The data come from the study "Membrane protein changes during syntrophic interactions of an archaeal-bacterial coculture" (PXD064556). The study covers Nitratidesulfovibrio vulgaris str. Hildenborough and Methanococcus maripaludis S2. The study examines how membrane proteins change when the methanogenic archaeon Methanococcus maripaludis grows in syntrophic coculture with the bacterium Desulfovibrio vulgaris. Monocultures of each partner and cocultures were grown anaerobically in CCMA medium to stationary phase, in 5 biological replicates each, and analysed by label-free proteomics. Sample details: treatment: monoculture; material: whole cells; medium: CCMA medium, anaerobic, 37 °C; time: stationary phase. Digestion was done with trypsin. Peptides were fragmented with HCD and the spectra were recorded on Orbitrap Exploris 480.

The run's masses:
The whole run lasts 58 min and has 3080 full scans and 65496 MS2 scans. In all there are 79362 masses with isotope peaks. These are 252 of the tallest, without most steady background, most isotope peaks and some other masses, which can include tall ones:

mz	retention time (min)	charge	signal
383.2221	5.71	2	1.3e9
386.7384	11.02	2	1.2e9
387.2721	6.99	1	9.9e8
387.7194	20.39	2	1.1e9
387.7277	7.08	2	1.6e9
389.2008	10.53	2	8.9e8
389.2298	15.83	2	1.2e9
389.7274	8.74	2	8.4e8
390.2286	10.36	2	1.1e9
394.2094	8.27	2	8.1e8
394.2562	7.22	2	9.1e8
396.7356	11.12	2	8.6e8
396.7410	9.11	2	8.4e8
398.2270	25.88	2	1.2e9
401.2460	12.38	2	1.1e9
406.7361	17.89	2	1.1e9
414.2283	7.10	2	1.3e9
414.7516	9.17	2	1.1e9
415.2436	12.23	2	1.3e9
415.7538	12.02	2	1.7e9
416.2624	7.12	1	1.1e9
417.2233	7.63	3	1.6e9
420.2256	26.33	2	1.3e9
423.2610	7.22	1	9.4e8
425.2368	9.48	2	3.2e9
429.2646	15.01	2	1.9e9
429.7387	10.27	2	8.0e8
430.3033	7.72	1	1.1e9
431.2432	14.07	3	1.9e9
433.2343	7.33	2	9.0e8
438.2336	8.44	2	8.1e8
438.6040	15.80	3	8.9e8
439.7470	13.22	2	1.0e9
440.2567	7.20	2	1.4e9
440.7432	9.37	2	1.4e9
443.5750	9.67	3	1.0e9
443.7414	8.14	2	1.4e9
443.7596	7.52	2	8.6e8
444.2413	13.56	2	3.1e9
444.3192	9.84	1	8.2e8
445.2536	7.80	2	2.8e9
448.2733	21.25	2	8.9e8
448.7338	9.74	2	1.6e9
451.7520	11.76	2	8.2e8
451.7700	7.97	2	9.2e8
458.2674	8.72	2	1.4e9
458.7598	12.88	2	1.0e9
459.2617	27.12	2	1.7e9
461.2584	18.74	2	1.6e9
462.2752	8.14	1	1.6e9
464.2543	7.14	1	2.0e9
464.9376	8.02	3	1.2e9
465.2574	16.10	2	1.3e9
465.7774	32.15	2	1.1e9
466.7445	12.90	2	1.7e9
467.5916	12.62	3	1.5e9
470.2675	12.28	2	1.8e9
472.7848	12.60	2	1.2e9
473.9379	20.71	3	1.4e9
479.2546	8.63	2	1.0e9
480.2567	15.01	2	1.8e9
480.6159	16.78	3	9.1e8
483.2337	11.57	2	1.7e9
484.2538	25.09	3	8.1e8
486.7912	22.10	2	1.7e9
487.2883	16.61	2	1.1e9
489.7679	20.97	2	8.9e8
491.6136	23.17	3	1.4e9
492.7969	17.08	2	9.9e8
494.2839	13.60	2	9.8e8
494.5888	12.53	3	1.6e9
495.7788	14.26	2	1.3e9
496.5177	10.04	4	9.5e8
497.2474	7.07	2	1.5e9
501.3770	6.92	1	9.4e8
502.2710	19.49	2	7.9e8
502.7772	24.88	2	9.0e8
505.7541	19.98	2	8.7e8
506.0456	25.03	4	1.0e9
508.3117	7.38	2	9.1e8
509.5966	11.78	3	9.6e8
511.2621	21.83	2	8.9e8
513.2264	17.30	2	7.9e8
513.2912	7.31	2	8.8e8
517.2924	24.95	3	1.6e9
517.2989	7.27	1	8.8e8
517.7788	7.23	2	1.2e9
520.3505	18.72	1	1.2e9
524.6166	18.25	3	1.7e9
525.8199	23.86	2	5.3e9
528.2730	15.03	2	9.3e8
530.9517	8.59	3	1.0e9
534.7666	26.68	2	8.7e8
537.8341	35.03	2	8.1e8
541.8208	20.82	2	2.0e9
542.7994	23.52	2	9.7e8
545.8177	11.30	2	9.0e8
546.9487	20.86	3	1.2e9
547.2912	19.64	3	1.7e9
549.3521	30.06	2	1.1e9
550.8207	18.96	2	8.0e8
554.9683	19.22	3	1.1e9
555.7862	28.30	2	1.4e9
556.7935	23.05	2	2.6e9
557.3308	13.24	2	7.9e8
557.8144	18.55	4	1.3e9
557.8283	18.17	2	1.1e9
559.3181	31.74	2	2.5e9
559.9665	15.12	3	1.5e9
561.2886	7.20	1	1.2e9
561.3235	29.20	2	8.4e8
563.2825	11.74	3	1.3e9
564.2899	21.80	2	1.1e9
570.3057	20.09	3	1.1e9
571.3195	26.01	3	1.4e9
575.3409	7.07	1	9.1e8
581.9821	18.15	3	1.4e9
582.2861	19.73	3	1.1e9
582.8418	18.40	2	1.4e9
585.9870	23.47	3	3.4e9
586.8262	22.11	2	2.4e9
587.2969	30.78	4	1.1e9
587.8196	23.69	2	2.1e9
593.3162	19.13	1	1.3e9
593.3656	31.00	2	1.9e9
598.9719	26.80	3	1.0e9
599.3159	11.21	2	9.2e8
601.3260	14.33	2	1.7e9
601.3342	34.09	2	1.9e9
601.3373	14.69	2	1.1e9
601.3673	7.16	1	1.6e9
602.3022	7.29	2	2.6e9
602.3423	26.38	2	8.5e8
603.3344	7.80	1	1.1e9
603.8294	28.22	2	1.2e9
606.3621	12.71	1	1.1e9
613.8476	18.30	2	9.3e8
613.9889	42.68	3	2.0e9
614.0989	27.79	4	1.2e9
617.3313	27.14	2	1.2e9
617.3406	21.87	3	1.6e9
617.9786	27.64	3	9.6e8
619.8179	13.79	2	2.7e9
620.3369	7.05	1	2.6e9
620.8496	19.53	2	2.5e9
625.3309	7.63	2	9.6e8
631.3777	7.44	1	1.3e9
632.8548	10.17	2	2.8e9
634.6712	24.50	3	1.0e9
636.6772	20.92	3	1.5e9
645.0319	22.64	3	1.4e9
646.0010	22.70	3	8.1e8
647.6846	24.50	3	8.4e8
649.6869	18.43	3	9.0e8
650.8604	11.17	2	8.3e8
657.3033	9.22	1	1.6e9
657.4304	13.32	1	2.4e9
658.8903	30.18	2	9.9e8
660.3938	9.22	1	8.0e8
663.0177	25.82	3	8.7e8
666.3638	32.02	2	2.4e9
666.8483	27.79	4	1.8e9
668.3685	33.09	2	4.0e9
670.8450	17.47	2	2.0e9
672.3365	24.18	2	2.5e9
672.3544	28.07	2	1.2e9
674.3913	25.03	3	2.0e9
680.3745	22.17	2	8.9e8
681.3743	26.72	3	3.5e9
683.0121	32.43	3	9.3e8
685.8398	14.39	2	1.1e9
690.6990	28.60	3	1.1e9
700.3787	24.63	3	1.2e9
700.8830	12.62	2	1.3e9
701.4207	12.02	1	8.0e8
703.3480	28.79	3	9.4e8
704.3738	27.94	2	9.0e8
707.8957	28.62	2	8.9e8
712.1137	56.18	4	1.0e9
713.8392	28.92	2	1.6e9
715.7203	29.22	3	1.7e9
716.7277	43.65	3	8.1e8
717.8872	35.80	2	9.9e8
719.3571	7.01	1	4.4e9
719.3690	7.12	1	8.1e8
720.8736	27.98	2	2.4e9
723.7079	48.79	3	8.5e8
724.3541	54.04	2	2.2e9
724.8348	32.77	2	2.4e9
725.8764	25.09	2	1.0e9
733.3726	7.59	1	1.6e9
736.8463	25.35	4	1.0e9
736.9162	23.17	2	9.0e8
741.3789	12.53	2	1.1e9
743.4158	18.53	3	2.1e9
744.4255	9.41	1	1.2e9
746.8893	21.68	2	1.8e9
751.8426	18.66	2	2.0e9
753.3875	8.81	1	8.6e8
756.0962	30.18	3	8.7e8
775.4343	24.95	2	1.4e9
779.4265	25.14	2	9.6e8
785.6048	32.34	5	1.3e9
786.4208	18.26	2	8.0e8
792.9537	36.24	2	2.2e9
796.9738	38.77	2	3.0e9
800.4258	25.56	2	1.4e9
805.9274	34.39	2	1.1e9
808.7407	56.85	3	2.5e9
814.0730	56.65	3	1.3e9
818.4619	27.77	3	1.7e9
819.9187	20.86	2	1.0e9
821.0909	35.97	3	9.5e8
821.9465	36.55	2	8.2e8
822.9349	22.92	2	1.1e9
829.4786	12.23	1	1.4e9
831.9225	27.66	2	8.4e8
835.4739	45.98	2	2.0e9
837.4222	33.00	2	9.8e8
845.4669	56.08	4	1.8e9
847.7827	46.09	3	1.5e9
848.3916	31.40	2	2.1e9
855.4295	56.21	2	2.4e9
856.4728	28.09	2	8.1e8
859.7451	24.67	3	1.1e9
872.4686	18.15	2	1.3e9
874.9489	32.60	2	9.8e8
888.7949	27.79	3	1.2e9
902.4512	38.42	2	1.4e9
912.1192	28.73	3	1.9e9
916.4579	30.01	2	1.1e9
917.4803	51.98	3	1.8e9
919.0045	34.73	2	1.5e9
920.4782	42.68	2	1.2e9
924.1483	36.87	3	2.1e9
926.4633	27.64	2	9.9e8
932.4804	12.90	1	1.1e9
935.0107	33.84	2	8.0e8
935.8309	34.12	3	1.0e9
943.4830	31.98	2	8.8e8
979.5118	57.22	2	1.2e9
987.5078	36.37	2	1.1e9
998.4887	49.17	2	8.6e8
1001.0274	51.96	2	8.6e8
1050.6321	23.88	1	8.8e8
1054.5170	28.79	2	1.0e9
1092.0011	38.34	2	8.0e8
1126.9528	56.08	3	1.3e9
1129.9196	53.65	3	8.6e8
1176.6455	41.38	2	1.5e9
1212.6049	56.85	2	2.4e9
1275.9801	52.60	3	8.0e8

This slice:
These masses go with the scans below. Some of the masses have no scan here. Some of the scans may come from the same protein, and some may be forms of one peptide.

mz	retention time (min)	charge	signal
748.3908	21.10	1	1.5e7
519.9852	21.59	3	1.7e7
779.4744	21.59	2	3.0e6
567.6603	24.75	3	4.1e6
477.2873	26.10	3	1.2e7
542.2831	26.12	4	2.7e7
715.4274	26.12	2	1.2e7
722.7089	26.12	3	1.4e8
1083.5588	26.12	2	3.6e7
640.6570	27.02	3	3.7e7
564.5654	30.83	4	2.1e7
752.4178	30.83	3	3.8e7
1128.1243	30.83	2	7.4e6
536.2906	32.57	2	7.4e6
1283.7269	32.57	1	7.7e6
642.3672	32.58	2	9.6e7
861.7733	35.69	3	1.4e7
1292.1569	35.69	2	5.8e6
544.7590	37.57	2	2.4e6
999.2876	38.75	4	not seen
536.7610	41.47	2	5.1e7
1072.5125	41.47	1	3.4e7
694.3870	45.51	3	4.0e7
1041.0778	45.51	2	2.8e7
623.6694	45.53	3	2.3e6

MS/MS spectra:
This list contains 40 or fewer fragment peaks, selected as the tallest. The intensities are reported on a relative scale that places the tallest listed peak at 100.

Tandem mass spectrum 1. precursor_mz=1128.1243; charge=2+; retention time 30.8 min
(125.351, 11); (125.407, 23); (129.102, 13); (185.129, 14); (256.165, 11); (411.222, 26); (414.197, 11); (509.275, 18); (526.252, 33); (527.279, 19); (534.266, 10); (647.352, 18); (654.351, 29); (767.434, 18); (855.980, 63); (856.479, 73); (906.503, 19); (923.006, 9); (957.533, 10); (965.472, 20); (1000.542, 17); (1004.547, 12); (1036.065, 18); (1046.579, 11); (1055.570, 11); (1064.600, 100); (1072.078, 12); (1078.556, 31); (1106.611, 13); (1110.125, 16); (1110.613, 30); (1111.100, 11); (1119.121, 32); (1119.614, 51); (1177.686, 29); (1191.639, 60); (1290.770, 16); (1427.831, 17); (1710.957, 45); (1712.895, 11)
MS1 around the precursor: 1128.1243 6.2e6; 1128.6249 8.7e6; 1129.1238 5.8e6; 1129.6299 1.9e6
Fragment assignments: y1-H2O+ at 129.102; b2+ at 185.129; b3+ at 256.165; y3+ at 411.222; y4+ at 526.252; b6-H2O+ at 527.279; int. PGEHL at 534.266; int. PGEHLL at 647.352; y5+ at 654.351; y6+ at 767.434; y15++ at 855.980; y15++ isotope at 856.479; y16++ at 906.503; b18++ at 923.006; b10+ at 965.472; y18++ at 1000.542; b19++ at 1004.547; y19++ at 1036.065; y9+ at 1064.600; b11+ at 1078.556; parent-H2O++ at 1119.121; parent-NH3++ at 1119.614; y10+ at 1177.686; b12+ at 1191.639; y11+ at 1290.770; y12+ at 1427.831; y15+ at 1710.957
Putative peptide: IAASTTPGEHLLPSIIKDYTK, very strong
Source protein: Transcriptional regulator, LysR Family Member (MMP1712, Q6LWJ7)

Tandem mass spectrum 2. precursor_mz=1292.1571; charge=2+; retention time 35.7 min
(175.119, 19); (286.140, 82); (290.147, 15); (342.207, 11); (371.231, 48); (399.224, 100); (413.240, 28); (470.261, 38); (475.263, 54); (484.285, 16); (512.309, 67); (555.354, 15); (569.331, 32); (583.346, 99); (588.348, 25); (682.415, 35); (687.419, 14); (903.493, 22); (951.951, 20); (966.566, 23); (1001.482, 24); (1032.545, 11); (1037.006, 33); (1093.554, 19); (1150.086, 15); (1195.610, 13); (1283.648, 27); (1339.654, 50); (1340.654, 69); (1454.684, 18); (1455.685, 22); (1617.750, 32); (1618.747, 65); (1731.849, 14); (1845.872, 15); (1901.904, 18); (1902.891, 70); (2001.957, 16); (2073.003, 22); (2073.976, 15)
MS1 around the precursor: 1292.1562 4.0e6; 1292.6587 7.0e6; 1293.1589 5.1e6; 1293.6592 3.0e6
Fragment assignments: y1+ at 175.119; b3+ at 286.140; y2+ at 290.147; a4+ at 371.231; b4+ at 399.224; int. DIIA at 413.240; y4+ at 475.263; b5+ at 512.309; a6+ at 555.354; b6+ at 583.346; y5+ at 588.348; b7+ at 682.415; y6+ at 687.419; y8+ at 903.493; b10+ at 966.566; y9+ at 1032.545; y10+ at 1195.610; parent-NH3++ at 1283.648; y12+ at 1339.654; y12+ isotope at 1340.654; y13+ at 1454.684; y13+ isotope at 1455.685; y14+ at 1617.750; y17+ at 1901.904
Putative peptide: AVDIIAVGNIYDGSYESEVIGKDR, very strong
Source protein: Transcriptional regulator, LysR Family Member (MMP1712, Q6LWJ7)

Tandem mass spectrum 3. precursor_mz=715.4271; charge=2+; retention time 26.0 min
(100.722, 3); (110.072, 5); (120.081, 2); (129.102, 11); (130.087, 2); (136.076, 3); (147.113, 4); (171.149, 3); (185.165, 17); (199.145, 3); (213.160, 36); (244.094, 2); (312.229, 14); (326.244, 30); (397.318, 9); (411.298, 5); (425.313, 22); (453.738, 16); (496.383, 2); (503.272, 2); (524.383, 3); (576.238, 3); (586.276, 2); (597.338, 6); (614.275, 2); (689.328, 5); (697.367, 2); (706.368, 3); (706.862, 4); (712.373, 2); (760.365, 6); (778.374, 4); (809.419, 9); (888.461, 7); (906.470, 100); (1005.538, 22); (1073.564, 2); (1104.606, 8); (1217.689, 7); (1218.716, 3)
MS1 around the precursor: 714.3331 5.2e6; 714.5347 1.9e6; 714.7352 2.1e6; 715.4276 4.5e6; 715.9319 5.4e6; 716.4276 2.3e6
Fragment assignments: imm(H) at 110.072; y1-H2O+ at 129.102; y1-NH3+ at 130.087; y1+ at 147.113; int. VV-CO at 171.149; a2+ at 185.165; int. VV at 199.145; b2+ at 213.160; int. VLV at 312.229; b3+ at 326.244; a4+ at 397.318; int. VLVV at 411.298; b4+ at 425.313; y8++ at 453.738; a5+ at 496.383; y9++ at 503.272; b5+ at 524.383; int. PPDHE at 576.238; y5+ at 597.338; int. PPDHEL at 689.328; y7+ at 809.419; y8-H2O+ at 888.461; y8+ at 906.470; y9+ at 1005.538; y10+ at 1104.606; y11+ at 1217.689
Putative peptide: LVLVVPPDHELAK, very strong
Source protein: Transcriptional regulator, LysR Family Member (MMP1712, Q6LWJ7)

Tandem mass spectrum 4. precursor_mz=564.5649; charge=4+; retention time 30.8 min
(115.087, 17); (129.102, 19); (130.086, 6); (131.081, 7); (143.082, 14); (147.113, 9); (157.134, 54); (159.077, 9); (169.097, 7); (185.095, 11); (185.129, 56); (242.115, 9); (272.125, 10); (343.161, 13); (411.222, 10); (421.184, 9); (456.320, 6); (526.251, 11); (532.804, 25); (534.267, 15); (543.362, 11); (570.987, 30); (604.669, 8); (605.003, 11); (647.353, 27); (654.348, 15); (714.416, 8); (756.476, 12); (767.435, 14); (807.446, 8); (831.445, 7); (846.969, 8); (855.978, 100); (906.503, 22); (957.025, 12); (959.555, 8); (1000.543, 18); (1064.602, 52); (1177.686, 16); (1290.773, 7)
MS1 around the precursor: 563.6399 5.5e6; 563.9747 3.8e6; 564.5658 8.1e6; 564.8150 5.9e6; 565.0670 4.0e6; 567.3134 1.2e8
Same neutral mass as scan 1, in a different charge state and at about the same time. The peaks in common include that scan's y5+, y6+, y9+, y10+, y11+, y15++, y16++ and y18++.
Fragment assignments: int. AA-CO at 115.087; y1-H2O+ at 129.102; y1-NH3+ at 130.086; int. AS-CO at 131.081; int. AA at 143.082; y1+ at 147.113; a2+ at 157.134; int. AS at 159.077; b2+ at 185.129; y3+ at 411.222; int. PGEH at 421.184; y4+ at 526.251; y9++ at 532.804; int. PGEHL at 534.267; y15+++ at 570.987; y16+++ at 604.669; y16+++ isotope at 605.003; int. PGEHLL at 647.353; y5+ at 654.348; y12++ at 714.416; y6+ at 767.435; y14++ at 807.446; y15-H2O++ at 846.969; y15++ at 855.978; y16++ at 906.503; y17++ at 957.025; y18++ at 1000.543; y9+ at 1064.602; y10+ at 1177.686; y11+ at 1290.773
Putative peptide: IAASTTPGEHLLPSIIKDYTK, very strong
Source protein: Transcriptional regulator, LysR Family Member (MMP1712, Q6LWJ7)

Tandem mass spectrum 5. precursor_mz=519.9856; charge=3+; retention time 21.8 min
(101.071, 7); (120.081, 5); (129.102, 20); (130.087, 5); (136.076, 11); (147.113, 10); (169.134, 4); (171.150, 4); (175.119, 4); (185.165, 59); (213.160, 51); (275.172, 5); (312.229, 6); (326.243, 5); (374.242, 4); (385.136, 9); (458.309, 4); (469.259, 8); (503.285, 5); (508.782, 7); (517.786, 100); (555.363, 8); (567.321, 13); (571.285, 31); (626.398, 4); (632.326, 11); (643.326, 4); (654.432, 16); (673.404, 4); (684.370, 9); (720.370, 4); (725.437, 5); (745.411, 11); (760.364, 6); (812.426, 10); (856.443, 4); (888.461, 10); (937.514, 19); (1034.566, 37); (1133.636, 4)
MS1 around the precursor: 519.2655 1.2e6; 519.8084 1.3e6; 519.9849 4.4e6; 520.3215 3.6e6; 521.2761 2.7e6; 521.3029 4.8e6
Compared with scan 3, the neutral mass is about 128.10 Da heavier. The peaks in common include scan 3's b2+, b3+ and y1+. Shifted by that mass, divided by the ion's charge: scan 3's y5+ to 725.437 (y6+ here), y7+ to 937.514 (y8+ here), y8+ to 1034.566 (y9+ here), y8++ to 517.786 (y9++ here), y9+ to 1133.636 (y10+ here).
Fragment assignments: y1-H2O+ at 129.102; y1-NH3+ at 130.087; y1+ at 147.113; a2+ at 185.165; b2+ at 213.160; int. VLV at 312.229; b3+ at 326.243; y8++ at 469.259; y9-H2O++ at 508.782; y9++ at 517.786; y10++ at 567.321; y6+ at 725.437; y8+ at 937.514; y9+ at 1034.566; y10+ at 1133.636
Putative peptide: LVLVVPPDHELAKK, very strong
Source protein: Transcriptional regulator, LysR Family Member (MMP1712, Q6LWJ7)
Probable second peptide in the scan: RLEGDLQIEEVGAK, charge 3, m/z 519.62; its peaks: y3+ at 275.172; y4+ at 374.242; y5+ at 503.285; b5+ at 571.285; y6+ at 632.326; b6+ at 684.370; y7+ at 745.411; b7+ at 812.426

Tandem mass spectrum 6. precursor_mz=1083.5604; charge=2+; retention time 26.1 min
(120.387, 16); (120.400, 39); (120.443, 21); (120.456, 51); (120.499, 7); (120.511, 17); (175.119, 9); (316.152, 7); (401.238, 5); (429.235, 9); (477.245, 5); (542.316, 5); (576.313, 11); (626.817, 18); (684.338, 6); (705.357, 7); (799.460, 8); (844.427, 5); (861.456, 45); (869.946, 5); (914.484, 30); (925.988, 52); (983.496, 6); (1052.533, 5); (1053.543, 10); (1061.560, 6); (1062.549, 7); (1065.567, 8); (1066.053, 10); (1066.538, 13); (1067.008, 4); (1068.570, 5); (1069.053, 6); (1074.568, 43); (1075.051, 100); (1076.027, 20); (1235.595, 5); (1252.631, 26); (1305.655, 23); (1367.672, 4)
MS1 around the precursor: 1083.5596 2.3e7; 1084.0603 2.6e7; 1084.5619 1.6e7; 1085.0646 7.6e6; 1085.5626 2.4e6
Fragment assignments: y1+ at 175.119; b3+ at 316.152; a4+ at 401.238; b4+ at 429.235; y5+ at 477.245; b5+ at 542.316; y6+ at 576.313; y11++ at 626.817; y12++ at 684.338; y7+ at 705.357; b7+ at 799.460; y8-NH3+ at 844.427; y8+ at 861.456; b8+ at 914.484; y16++ at 925.988; y17++ at 983.496; parent-H2O++ at 1074.568; parent-NH3++ at 1075.051; y11-NH3+ at 1235.595; y11+ at 1252.631; b11+ at 1305.655; y12+ at 1367.672
Putative peptide: LSDILKEDYIDREVGSGTR, weak; LSDLLKEDYIDREVGSGTR, weak
Source protein: Transcriptional regulator, LysR Family Member (MMP1712, Q6LWJ7)

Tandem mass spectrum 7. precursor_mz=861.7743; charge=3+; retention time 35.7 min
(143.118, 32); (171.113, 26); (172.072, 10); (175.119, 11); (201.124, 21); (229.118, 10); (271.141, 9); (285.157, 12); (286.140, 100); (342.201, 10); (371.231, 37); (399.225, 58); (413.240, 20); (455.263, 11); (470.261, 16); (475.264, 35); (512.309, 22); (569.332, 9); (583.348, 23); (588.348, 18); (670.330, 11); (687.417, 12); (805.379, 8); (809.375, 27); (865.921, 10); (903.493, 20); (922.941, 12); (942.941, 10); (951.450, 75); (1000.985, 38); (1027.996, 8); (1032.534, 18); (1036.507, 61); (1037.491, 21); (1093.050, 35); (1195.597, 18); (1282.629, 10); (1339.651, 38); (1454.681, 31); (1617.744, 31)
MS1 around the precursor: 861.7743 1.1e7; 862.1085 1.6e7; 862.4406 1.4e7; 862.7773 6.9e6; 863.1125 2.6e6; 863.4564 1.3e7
Same neutral mass as scan 2, in a different charge state and at about the same time. Shared peaks include scan 2's y5+, y6+, y8+, y9+, y10+, y12+, y13+ and y14+.
Fragment assignments: a2+ at 143.118; b2+ at 171.113; int. GN at 172.072; y1+ at 175.119; int. DI-CO at 201.124; int. DI at 229.118; int. VGN at 271.141; int. GNI at 285.157; b3+ at 286.140; int. DII at 342.201; a4+ at 371.231; b4+ at 399.225; int. DIIA at 413.240; y4+ at 475.264; b5+ at 512.309; b6+ at 583.348; y5+ at 588.348; y12++ at 670.330; y6+ at 687.417; y14++ at 809.375; y15++ at 865.921; y8+ at 903.493; y16++ at 922.941; y17-NH3++ at 942.941; y17++ at 951.450; y18++ at 1000.985; y19-NH3++ at 1027.996; y9+ at 1032.534; y19++ at 1036.507; y20++ at 1093.050; y10+ at 1195.597; y11+ at 1282.629; y12+ at 1339.651; y13+ at 1454.681; y14+ at 1617.744
Putative peptide: AVDIIAVGNIYDGSYESEVIGKDR, very strong
Source protein: Transcriptional regulator, LysR Family Member (MMP1712, Q6LWJ7)

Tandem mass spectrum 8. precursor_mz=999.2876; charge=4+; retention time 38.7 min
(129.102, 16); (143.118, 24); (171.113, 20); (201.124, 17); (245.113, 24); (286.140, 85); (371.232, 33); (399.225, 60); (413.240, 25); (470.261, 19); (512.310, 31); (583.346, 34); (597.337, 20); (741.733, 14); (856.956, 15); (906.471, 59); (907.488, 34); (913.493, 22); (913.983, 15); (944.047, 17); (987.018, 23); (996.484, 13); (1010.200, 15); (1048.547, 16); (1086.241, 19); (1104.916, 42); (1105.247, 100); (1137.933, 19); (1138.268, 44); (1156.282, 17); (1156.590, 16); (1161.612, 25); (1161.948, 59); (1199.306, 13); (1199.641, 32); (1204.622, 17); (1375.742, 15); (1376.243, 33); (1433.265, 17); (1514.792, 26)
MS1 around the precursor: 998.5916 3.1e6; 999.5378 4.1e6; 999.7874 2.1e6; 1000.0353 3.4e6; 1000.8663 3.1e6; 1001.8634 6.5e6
Compared with scan 7, the neutral mass is about 1410.82 Da heavier. Recurring here: that scan's b2+, b3+, b4+, b5+ and b6+. Moved by the same mass, divided by the ion's charge: that scan's y12++ to 1375.742 (y25++ here), y14++ to 1514.792 (y27++ here).
Fragment assignments: y1-H2O+ at 129.102; a2+ at 143.118; b2+ at 171.113; y2-NH3+ at 201.124; b3+ at 286.140; a4+ at 371.232; b4+ at 399.225; int. DIIA at 413.240; b5+ at 512.310; b6+ at 583.346; y5+ at 597.337; y8+ at 906.471; y27+++ at 1010.200; y30+++ at 1104.916; y30+++ isotope at 1105.247; y31+++ at 1137.933; y31+++ isotope at 1138.268; y32+++ at 1161.612; y32+++ isotope at 1161.948; y33+++ at 1199.306; y33+++ isotope at 1199.641; y25++ at 1375.742; y25++ isotope at 1376.243; y26++ at 1433.265; y27++ at 1514.792
Putative peptide: AVDIIAVGNIYDGSYESEVIGKDRLVLVVPPDHELAK, strong
Source protein: Transcriptional regulator, LysR Family Member (MMP1712, Q6LWJ7)

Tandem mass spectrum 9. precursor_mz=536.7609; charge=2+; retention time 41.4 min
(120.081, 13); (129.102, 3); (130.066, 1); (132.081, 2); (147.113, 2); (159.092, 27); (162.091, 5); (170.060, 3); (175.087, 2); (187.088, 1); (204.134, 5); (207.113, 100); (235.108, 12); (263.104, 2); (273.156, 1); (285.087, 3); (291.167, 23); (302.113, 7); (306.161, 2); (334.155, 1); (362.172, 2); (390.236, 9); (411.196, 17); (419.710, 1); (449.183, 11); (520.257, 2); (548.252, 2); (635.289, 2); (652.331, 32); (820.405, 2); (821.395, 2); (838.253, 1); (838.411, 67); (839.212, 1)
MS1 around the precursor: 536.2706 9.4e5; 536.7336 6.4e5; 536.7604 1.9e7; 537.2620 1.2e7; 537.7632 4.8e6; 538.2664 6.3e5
Fragment assignments: imm(F) at 120.081; y1-H2O+ at 129.102; y1+ at 147.113; imm(W) at 159.092; y2+ at 204.134; a2+ at 207.113; b2+ at 235.108; int. DF at 263.104; y3-H2O+ at 273.156; y3+ at 291.167; int. WD at 302.113; int. FW-CO at 306.161; int. FW at 334.155; int. DFV at 362.172; y4+ at 390.236; y7-NH3++ at 411.196; y7++ at 419.710; int. FWD at 449.183; int. WDFV at 548.252; y6+ at 652.331; y7-H2O+ at 820.405; y7+ at 838.411
Putative peptide: SFWDFVSGK, very strong
Source protein: Transcriptional regulator, LysR Family Member (MMP1712, Q6LWJ7)

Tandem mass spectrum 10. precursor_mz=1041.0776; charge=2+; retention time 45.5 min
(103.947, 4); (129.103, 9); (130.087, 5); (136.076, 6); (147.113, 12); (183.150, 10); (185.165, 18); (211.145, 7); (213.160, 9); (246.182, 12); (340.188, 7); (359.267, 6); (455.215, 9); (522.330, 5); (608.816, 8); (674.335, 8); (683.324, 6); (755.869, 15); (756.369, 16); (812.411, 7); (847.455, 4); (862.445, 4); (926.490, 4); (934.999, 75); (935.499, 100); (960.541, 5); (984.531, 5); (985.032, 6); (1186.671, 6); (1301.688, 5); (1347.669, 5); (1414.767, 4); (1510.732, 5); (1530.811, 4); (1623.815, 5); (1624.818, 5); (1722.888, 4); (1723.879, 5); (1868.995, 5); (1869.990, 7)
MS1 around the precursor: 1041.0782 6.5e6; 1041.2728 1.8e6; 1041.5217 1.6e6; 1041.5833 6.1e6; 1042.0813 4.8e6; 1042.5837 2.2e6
Fragment assignments: y1-H2O+ at 129.103; y1-NH3+ at 130.087; imm(Y) at 136.076; y1+ at 147.113; int. PI-CO at 183.150; a2+ at 185.165; int. PI at 211.145; b2+ at 213.160; y2+ at 246.182; int. PIE at 340.188; y3+ at 359.267; int. PIED at 455.215; y4+ at 522.330; int. PIEDLD at 683.324; y15-NH3++ at 926.490; y15++ at 934.999; y15++ isotope at 935.499; y16++ at 984.531; y16++ isotope at 985.032; y9+ at 1186.671; y10+ at 1301.688; b14+ at 1722.888; b14+ isotope at 1723.879; y15+ at 1868.995; y15+ isotope at 1869.990
Putative peptide: IVPIEDLDLTRYMYLVK, very strong
Source protein: Transcriptional regulator, LysR Family Member (MMP1712, Q6LWJ7)

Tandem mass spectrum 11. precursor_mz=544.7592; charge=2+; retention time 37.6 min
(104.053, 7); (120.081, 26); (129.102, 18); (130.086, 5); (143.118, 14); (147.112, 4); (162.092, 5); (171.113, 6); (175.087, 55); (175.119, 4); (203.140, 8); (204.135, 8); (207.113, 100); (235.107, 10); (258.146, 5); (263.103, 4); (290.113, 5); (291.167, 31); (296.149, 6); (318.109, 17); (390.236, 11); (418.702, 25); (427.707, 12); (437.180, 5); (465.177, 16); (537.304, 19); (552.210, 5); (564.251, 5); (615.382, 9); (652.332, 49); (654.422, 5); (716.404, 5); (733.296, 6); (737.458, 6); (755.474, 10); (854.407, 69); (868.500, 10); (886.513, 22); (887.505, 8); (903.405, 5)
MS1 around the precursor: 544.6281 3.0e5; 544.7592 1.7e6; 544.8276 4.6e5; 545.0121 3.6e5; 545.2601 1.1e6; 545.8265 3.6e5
Compared with scan 9, this peptide measures about 16.00 Da heavier. The peaks in common include scan 9's b2+, y1+, y2+, y3+, y4+ and y6+. Shifted by that mass, divided by the ion's charge: that scan's y7+ to 854.407, y7++ to 427.707.
Fragment assignments: imm(F) at 120.081; y1-H2O+ at 129.102; y1-NH3+ at 130.086; y1+ at 147.112; y2+ at 204.135; a2+ at 207.113; b2+ at 235.107; int. DF at 263.103; int. W(ox)D-CO at 290.113; y3+ at 291.167; int. W(ox)D at 318.109; y4+ at 390.236; y7-H2O++ at 418.702; y7++ at 427.707; b3+ at 437.180; int. FW(ox)D at 465.177; y5+ at 537.304; b4+ at 552.210; y6+ at 652.332; y7+ at 854.407
Putative peptide: SFW(ox)DFVSGK, strong
Source protein: Transcriptional regulator, LysR Family Member (MMP1712, Q6LWJ7)

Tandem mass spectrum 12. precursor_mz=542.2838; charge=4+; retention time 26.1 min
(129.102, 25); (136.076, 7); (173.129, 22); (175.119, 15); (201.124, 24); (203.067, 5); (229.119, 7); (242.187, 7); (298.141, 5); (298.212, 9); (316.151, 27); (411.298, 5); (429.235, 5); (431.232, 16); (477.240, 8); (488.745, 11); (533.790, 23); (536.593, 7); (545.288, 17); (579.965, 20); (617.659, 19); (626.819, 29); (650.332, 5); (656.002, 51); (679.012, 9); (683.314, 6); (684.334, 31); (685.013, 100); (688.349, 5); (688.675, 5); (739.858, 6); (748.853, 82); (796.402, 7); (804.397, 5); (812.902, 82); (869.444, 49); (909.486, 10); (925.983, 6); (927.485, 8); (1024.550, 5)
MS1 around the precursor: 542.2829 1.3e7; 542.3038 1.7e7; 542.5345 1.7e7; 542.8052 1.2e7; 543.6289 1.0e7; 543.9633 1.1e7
Fragment assignments: imm(Y) at 136.076; a2+ at 173.129; y1+ at 175.119; b2+ at 201.124; int. SD at 203.067; int. DI at 229.119; int. LK at 242.187; b3-H2O+ at 298.141; b3+ at 316.151; b4+ at 429.235; y8++ at 431.232; y5+ at 477.240; y9++ at 488.745; y10++ at 545.288; y15+++ at 579.965; y16+++ at 617.659; y11++ at 626.819; y17+++ at 656.002; y12++ at 684.334; y18+++ at 685.013; y13++ at 748.853; y14++ at 812.902; y15++ at 869.444; y16++ at 925.983
Putative peptide: LSDILKEDYIDREVGSGTR, weak; LSDLLKEDYIDREVGSGTR, weak
Source protein: Transcriptional regulator, LysR Family Member (MMP1712, Q6LWJ7)

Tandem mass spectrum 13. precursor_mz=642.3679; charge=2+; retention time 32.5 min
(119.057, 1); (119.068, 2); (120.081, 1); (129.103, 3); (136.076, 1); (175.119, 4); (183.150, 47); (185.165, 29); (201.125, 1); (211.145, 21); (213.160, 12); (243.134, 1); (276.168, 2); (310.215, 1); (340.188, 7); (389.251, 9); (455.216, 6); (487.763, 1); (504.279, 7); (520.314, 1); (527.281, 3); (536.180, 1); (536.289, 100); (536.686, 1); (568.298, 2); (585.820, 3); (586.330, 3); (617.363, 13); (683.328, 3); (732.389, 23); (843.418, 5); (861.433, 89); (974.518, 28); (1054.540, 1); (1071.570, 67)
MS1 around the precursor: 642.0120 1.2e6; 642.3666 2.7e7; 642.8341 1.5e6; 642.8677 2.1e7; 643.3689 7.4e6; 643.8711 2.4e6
Relative to scan 10, the neutral mass is about 797.42 Da lighter. Shared peaks include scan 10's b2+. Moved by the same mass, divided by the ion's charge: that scan's y9+ to 389.251 (y3+ here), y10+ to 504.279 (y4+ here), y15+ to 1071.570 (y9+ here), y15++ to 536.289 (y9++ here), y16++ to 585.820 (y10++ here).
Fragment assignments: y1+ at 175.119; int. PI-CO at 183.150; a2+ at 185.165; int. PI at 211.145; b2+ at 213.160; int. IE at 243.134; y2+ at 276.168; b3+ at 310.215; int. PIE at 340.188; y3+ at 389.251; int. PIED at 455.216; y8++ at 487.763; y4+ at 504.279; y9-H2O++ at 527.281; y9++ at 536.289; int. PIEDL at 568.298; y10++ at 585.820; y5+ at 617.363; int. PIEDLD at 683.328; y6+ at 732.389; y7-H2O+ at 843.418; y7+ at 861.433; y8+ at 974.518; y9-NH3+ at 1054.540; y9+ at 1071.570
Putative peptide: IVPIEDLDLTR, very strong
Source protein: Transcriptional regulator, LysR Family Member (MMP1712, Q6LWJ7)

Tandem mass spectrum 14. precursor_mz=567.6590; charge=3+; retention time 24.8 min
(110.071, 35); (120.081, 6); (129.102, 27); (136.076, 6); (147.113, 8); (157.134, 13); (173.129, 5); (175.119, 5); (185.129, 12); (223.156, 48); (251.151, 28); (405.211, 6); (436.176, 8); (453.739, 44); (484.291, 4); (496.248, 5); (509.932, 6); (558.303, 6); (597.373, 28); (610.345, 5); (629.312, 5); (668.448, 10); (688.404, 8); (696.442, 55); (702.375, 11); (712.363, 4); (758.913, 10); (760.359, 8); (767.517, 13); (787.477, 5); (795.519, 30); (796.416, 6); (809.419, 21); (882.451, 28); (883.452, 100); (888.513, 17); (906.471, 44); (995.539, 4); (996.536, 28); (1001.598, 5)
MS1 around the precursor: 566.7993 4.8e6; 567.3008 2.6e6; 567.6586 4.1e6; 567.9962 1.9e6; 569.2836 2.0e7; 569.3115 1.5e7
Compared with scan 3, the neutral mass is about 271.12 Da heavier. The peaks in common include that scan's y1+, y7+, y8+ and y8++. Shifted by that mass: that scan's b3+ to 597.373 (b5+ here), b4+ to 696.442 (b6+ here).
Fragment assignments: imm(H) at 110.071; y1-H2O+ at 129.102; y1+ at 147.113; y7++ at 405.211; y8++ at 453.739; b4+ at 484.291; b5+ at 597.373; a6+ at 668.448; b6+ at 696.442; y6+ at 712.363; y7+ at 809.419; y8+ at 906.471
Putative peptide: DRLVLVVPPDHELAK, strong
Source protein: Transcriptional regulator, LysR Family Member (MMP1712, Q6LWJ7)

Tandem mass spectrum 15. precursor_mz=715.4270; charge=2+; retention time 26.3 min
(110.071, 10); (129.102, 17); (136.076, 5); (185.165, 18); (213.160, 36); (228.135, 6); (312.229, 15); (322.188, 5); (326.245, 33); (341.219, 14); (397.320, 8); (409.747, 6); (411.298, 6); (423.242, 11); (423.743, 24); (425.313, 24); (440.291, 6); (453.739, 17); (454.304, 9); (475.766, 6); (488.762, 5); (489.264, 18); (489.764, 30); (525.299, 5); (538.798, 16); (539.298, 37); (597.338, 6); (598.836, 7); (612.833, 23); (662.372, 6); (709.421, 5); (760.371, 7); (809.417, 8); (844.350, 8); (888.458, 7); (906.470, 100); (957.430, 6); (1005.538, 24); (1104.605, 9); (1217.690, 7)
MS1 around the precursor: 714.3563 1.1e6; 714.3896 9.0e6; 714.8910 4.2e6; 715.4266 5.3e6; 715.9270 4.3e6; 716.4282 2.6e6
The same precursor as scan 3 and at about the same time. The peaks in common include scan 3's b4+, y5+, y7+, y8+, y8++, y9+, y10+ and y11+.
Fragment assignments: imm(H) at 110.071; y1-H2O+ at 129.102; a2+ at 185.165; b2+ at 213.160; int. VLV at 312.229; b3+ at 326.245; a4+ at 397.320; int. VLVV at 411.298; b4+ at 425.313; y8++ at 453.739; y5+ at 597.338; y7+ at 809.417; y8-H2O+ at 888.458; y8+ at 906.470; y9+ at 1005.538; y10+ at 1104.605; y11+ at 1217.690
Putative peptide: LVLVVPPDHELAK, very strong
Source protein: Transcriptional regulator, LysR Family Member (MMP1712, Q6LWJ7)

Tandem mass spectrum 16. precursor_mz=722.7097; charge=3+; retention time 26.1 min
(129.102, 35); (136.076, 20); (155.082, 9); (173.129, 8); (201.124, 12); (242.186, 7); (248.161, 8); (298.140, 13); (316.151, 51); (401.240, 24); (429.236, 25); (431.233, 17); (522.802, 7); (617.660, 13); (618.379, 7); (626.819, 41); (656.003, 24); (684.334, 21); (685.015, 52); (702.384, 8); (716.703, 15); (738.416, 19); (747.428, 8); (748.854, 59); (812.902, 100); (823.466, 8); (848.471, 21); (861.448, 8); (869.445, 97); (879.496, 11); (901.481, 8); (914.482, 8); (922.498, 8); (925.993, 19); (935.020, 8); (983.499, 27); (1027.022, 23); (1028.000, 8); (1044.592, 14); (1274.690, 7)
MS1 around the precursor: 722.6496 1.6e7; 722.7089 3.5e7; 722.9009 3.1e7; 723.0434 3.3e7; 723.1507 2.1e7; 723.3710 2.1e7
Fragment assignments: imm(Y) at 136.076; a2+ at 173.129; b2+ at 201.124; int. LK at 242.186; b3-H2O+ at 298.140; b3+ at 316.151; a4+ at 401.240; b4+ at 429.236; y8++ at 431.233; y16+++ at 617.660; y11++ at 626.819; y17+++ at 656.003; y12++ at 684.334; y18+++ at 685.015; parent-H2O+++ at 716.703; y13++ at 748.854; y14++ at 812.902; y8+ at 861.448; y15++ at 869.445; b8+ at 914.482; y16++ at 925.993; y17++ at 983.499; y18++ at 1027.022
Putative peptide: LSDILKEDYIDREVGSGTR, weak; LSDLLKEDYIDREVGSGTR, weak
Source protein: Transcriptional regulator, LysR Family Member (MMP1712, Q6LWJ7)
Probable second peptide in the scan: GPVKINEYTQIELKTEPVTELKETK, charge 4, m/z 722.65; its peaks: b2+ at 155.082; y2+ at 248.161; b7+ at 738.416; y6+ at 747.428; y7+ at 848.471; b8+ at 901.481; y9+ at 1044.592; y11+ at 1274.690

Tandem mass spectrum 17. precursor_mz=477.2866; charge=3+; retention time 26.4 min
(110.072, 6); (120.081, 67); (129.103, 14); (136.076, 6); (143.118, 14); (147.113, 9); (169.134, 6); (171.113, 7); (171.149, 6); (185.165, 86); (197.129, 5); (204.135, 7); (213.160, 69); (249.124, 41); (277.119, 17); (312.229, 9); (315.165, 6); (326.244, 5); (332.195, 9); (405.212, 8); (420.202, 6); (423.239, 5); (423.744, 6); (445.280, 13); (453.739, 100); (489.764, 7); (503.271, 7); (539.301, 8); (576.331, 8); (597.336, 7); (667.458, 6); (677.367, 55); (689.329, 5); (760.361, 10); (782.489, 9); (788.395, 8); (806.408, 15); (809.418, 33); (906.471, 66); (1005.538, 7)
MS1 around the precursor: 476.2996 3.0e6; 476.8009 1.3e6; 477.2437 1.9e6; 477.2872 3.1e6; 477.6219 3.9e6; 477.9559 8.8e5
The same neutral mass as scan 15, at another charge and at about the same time. Shared peaks include that scan's b2+, b3+, y5+, y7+, y8+, y8++ and y9+.
Fragment assignments: imm(H) at 110.072; y1-H2O+ at 129.103; y1+ at 147.113; int. VP-CO at 169.134; a2+ at 185.165; int. VP at 197.129; b2+ at 213.160; int. VLV at 312.229; b3+ at 326.244; y7++ at 405.212; y8++ at 453.739; y9++ at 503.271; y5+ at 597.336; int. PPDHEL at 689.329; y7+ at 809.418; y8+ at 906.471; y9+ at 1005.538
Putative peptide: LVLVVPPDHELAK, very strong
Source protein: Transcriptional regulator, LysR Family Member (MMP1712, Q6LWJ7)

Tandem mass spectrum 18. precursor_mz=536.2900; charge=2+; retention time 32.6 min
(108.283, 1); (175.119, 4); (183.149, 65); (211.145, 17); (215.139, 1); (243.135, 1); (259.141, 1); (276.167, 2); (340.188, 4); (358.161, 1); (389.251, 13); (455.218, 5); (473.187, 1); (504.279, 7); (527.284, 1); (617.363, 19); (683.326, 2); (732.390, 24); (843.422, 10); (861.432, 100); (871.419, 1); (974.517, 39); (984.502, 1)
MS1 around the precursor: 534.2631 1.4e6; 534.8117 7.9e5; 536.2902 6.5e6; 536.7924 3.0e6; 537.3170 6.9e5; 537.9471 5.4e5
Compared with scan 13, the neutral mass is about 212.16 Da lighter. The two peak together, so the shorter may have broken off the longer in the ion source. Recurring here: that scan's y1+, y2+, y3+, y4+, y5+, y6+, y7+ and y8+.
Fragment assignments: y1+ at 175.119; a2+ at 183.149; b2+ at 211.145; int. LT at 215.139; int. IE at 243.135; y2-NH3+ at 259.141; y2+ at 276.167; b3+ at 340.188; int. IED at 358.161; y3+ at 389.251; b4+ at 455.218; int. EDLD at 473.187; y4+ at 504.279; parent-H2O++ at 527.284; y5+ at 617.363; b6+ at 683.326; y6+ at 732.390; y7-H2O+ at 843.422; y7+ at 861.432; y8+ at 974.517
Putative peptide: PIEDLDLTR, very strong
Source protein: Transcriptional regulator, LysR Family Member (MMP1712, Q6LWJ7)

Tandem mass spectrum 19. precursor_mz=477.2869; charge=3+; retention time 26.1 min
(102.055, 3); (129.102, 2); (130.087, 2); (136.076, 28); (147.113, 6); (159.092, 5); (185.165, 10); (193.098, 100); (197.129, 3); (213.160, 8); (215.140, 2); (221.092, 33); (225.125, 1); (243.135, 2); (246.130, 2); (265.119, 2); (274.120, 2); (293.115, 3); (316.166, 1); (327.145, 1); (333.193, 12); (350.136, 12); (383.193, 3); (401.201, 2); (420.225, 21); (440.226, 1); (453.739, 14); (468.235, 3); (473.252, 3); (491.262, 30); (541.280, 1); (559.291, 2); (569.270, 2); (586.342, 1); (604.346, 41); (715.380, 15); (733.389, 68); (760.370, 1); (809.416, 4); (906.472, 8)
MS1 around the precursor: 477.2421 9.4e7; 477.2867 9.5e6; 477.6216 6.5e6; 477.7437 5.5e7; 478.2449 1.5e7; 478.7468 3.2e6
Same neutral mass as scan 15, at another charge and at about the same time. Recurring here: that scan's b2+, y7+, y8+ and y8++.
Fragment assignments: imm(E) at 102.055; y1-H2O+ at 129.102; y1-NH3+ at 130.087; y1+ at 147.113; a2+ at 185.165; b2+ at 213.160; y8++ at 453.739; y7+ at 809.416; y8+ at 906.472
Putative peptide: LVLVVPPDHELAK, strong
Source protein: Transcriptional regulator, LysR Family Member (MMP1712, Q6LWJ7)
Probable second peptide in the scan: GYELASWK, charge 2, m/z 477.24; its peaks: b2+ at 221.092; y2+ at 333.193; b3+ at 350.136; y3+ at 420.225; y4+ at 491.262; y5+ at 604.346; y6+ at 733.389

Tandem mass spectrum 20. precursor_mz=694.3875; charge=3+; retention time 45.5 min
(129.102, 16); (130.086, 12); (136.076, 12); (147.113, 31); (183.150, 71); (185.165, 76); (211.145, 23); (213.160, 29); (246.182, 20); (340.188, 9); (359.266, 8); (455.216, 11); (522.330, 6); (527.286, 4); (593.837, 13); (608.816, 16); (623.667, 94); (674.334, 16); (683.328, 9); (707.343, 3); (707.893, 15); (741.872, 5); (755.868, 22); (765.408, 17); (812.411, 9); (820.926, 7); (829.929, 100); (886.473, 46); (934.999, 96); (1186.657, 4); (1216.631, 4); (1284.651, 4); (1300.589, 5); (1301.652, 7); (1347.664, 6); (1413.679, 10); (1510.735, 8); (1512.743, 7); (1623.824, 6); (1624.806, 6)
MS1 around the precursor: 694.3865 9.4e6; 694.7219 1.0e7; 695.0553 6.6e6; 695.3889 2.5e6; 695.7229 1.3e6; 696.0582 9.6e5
The same neutral mass as scan 10, at another charge and at about the same time. Shared peaks include scan 10's b2+, y1+, y2+, y3+, y4+, y9+ and y15++.
Fragment assignments: y1-H2O+ at 129.102; y1-NH3+ at 130.086; imm(Y) at 136.076; y1+ at 147.113; int. PI-CO at 183.150; a2+ at 185.165; int. PI at 211.145; b2+ at 213.160; y2+ at 246.182; int. PIE at 340.188; y3+ at 359.266; int. PIED at 455.216; y4+ at 522.330; y9++ at 593.837; y15+++ at 623.667; int. PIEDLD at 683.328; y11++ at 707.893; y12++ at 765.408; y13-H2O++ at 820.926; y13++ at 829.929; y14++ at 886.473; y15++ at 934.999; y9+ at 1186.657
Putative peptide: IVPIEDLDLTRYMYLVK, very strong
Source protein: Transcriptional regulator, LysR Family Member (MMP1712, Q6LWJ7)

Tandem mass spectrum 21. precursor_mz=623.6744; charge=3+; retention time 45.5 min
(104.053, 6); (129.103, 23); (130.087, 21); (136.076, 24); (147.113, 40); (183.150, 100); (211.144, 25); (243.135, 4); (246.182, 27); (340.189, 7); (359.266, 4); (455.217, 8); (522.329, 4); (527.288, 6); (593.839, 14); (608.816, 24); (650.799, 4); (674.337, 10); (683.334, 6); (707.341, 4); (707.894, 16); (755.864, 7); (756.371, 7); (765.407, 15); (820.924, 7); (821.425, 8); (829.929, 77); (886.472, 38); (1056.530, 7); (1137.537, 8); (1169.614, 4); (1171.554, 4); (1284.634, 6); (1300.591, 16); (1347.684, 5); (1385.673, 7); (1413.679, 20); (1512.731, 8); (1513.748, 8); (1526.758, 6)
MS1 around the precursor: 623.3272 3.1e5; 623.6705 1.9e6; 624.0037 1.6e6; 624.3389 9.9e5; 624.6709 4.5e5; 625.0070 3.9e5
Against scan 10, the neutral mass is about 212.14 Da lighter. The two peak together, so the shorter may have broken off the longer in the ion source. The peaks in common include scan 10's y1+, y2+, y3+ and y4+.
Fragment assignments: imm(M) at 104.053; y1-H2O+ at 129.103; y1-NH3+ at 130.087; imm(Y) at 136.076; y1+ at 147.113; a2+ at 183.150; b2+ at 211.144; int. IE at 243.135; y2+ at 246.182; b3+ at 340.189; y3+ at 359.266; b4+ at 455.217; y4+ at 522.329; b9++ at 527.288; y9++ at 593.839; b10++ at 608.816; b11++ at 674.337; b6+ at 683.334; y11++ at 707.894; b12++ at 755.864; b12++ isotope at 756.371; y12++ at 765.407; y13-H2O++ at 820.924; y13-H2O++ isotope at 821.425; y13++ at 829.929; y14++ at 886.472
Putative peptide: PIEDLDLTRYMYLVK, strong
Source protein: Transcriptional regulator, LysR Family Member (MMP1712, Q6LWJ7)

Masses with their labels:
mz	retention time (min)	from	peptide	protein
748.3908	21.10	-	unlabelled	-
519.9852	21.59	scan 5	LVLVVPPDHELAKK	Transcriptional regulator, LysR Family Member (Q6LWJ7)
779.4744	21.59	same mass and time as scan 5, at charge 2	LVLVVPPDHELAKK	Transcriptional regulator, LysR Family Member (Q6LWJ7)
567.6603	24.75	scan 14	DRLVLVVPPDHELAK	Transcriptional regulator, LysR Family Member (Q6LWJ7)
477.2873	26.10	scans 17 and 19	LVLVVPPDHELAK	Transcriptional regulator, LysR Family Member (Q6LWJ7)
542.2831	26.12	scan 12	LSDILKEDYIDREVGSGTR (I or L uncertain)	Transcriptional regulator, LysR Family Member (Q6LWJ7)
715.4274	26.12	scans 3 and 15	LVLVVPPDHELAK	Transcriptional regulator, LysR Family Member (Q6LWJ7)
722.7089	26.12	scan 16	LSDILKEDYIDREVGSGTR (I or L uncertain)	Transcriptional regulator, LysR Family Member (Q6LWJ7)
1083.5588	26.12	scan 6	LSDILKEDYIDREVGSGTR (I or L uncertain)	Transcriptional regulator, LysR Family Member (Q6LWJ7)
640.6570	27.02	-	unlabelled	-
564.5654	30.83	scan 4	IAASTTPGEHLLPSIIKDYTK	Transcriptional regulator, LysR Family Member (Q6LWJ7)
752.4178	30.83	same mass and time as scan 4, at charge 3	IAASTTPGEHLLPSIIKDYTK	Transcriptional regulator, LysR Family Member (Q6LWJ7)
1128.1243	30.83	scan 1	IAASTTPGEHLLPSIIKDYTK	Transcriptional regulator, LysR Family Member (Q6LWJ7)
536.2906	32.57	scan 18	PIEDLDLTR	Transcriptional regulator, LysR Family Member (Q6LWJ7)
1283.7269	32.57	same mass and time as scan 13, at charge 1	IVPIEDLDLTR	Transcriptional regulator, LysR Family Member (Q6LWJ7)
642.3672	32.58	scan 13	IVPIEDLDLTR	Transcriptional regulator, LysR Family Member (Q6LWJ7)
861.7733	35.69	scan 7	AVDIIAVGNIYDGSYESEVIGKDR	Transcriptional regulator, LysR Family Member (Q6LWJ7)
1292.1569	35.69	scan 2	AVDIIAVGNIYDGSYESEVIGKDR	Transcriptional regulator, LysR Family Member (Q6LWJ7)
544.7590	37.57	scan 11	SFW(ox)DFVSGK	Transcriptional regulator, LysR Family Member (Q6LWJ7)
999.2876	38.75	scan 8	AVDIIAVGNIYDGSYESEVIGKDRLVLVVPPDHELAK	Transcriptional regulator, LysR Family Member (Q6LWJ7)
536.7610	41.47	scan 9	SFWDFVSGK	Transcriptional regulator, LysR Family Member (Q6LWJ7)
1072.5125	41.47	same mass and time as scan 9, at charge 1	SFWDFVSGK	Transcriptional regulator, LysR Family Member (Q6LWJ7)
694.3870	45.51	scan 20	IVPIEDLDLTRYMYLVK	Transcriptional regulator, LysR Family Member (Q6LWJ7)
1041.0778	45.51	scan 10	IVPIEDLDLTRYMYLVK	Transcriptional regulator, LysR Family Member (Q6LWJ7)
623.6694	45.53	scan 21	PIEDLDLTRYMYLVK	Transcriptional regulator, LysR Family Member (Q6LWJ7)

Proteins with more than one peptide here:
- Scans 1, 2, 3, 4, 5, 6, 7, 8, 9, 10, 11, 12, 13, 14, 15, 16, 17, 18, 19, 20 and 21: 12 peptides of Transcriptional regulator, LysR Family Member (MMP1712, Q6LWJ7). These scans cover residues 97-117, 142-179, 184-202, 260-276 and 288-296 of its 296 residues.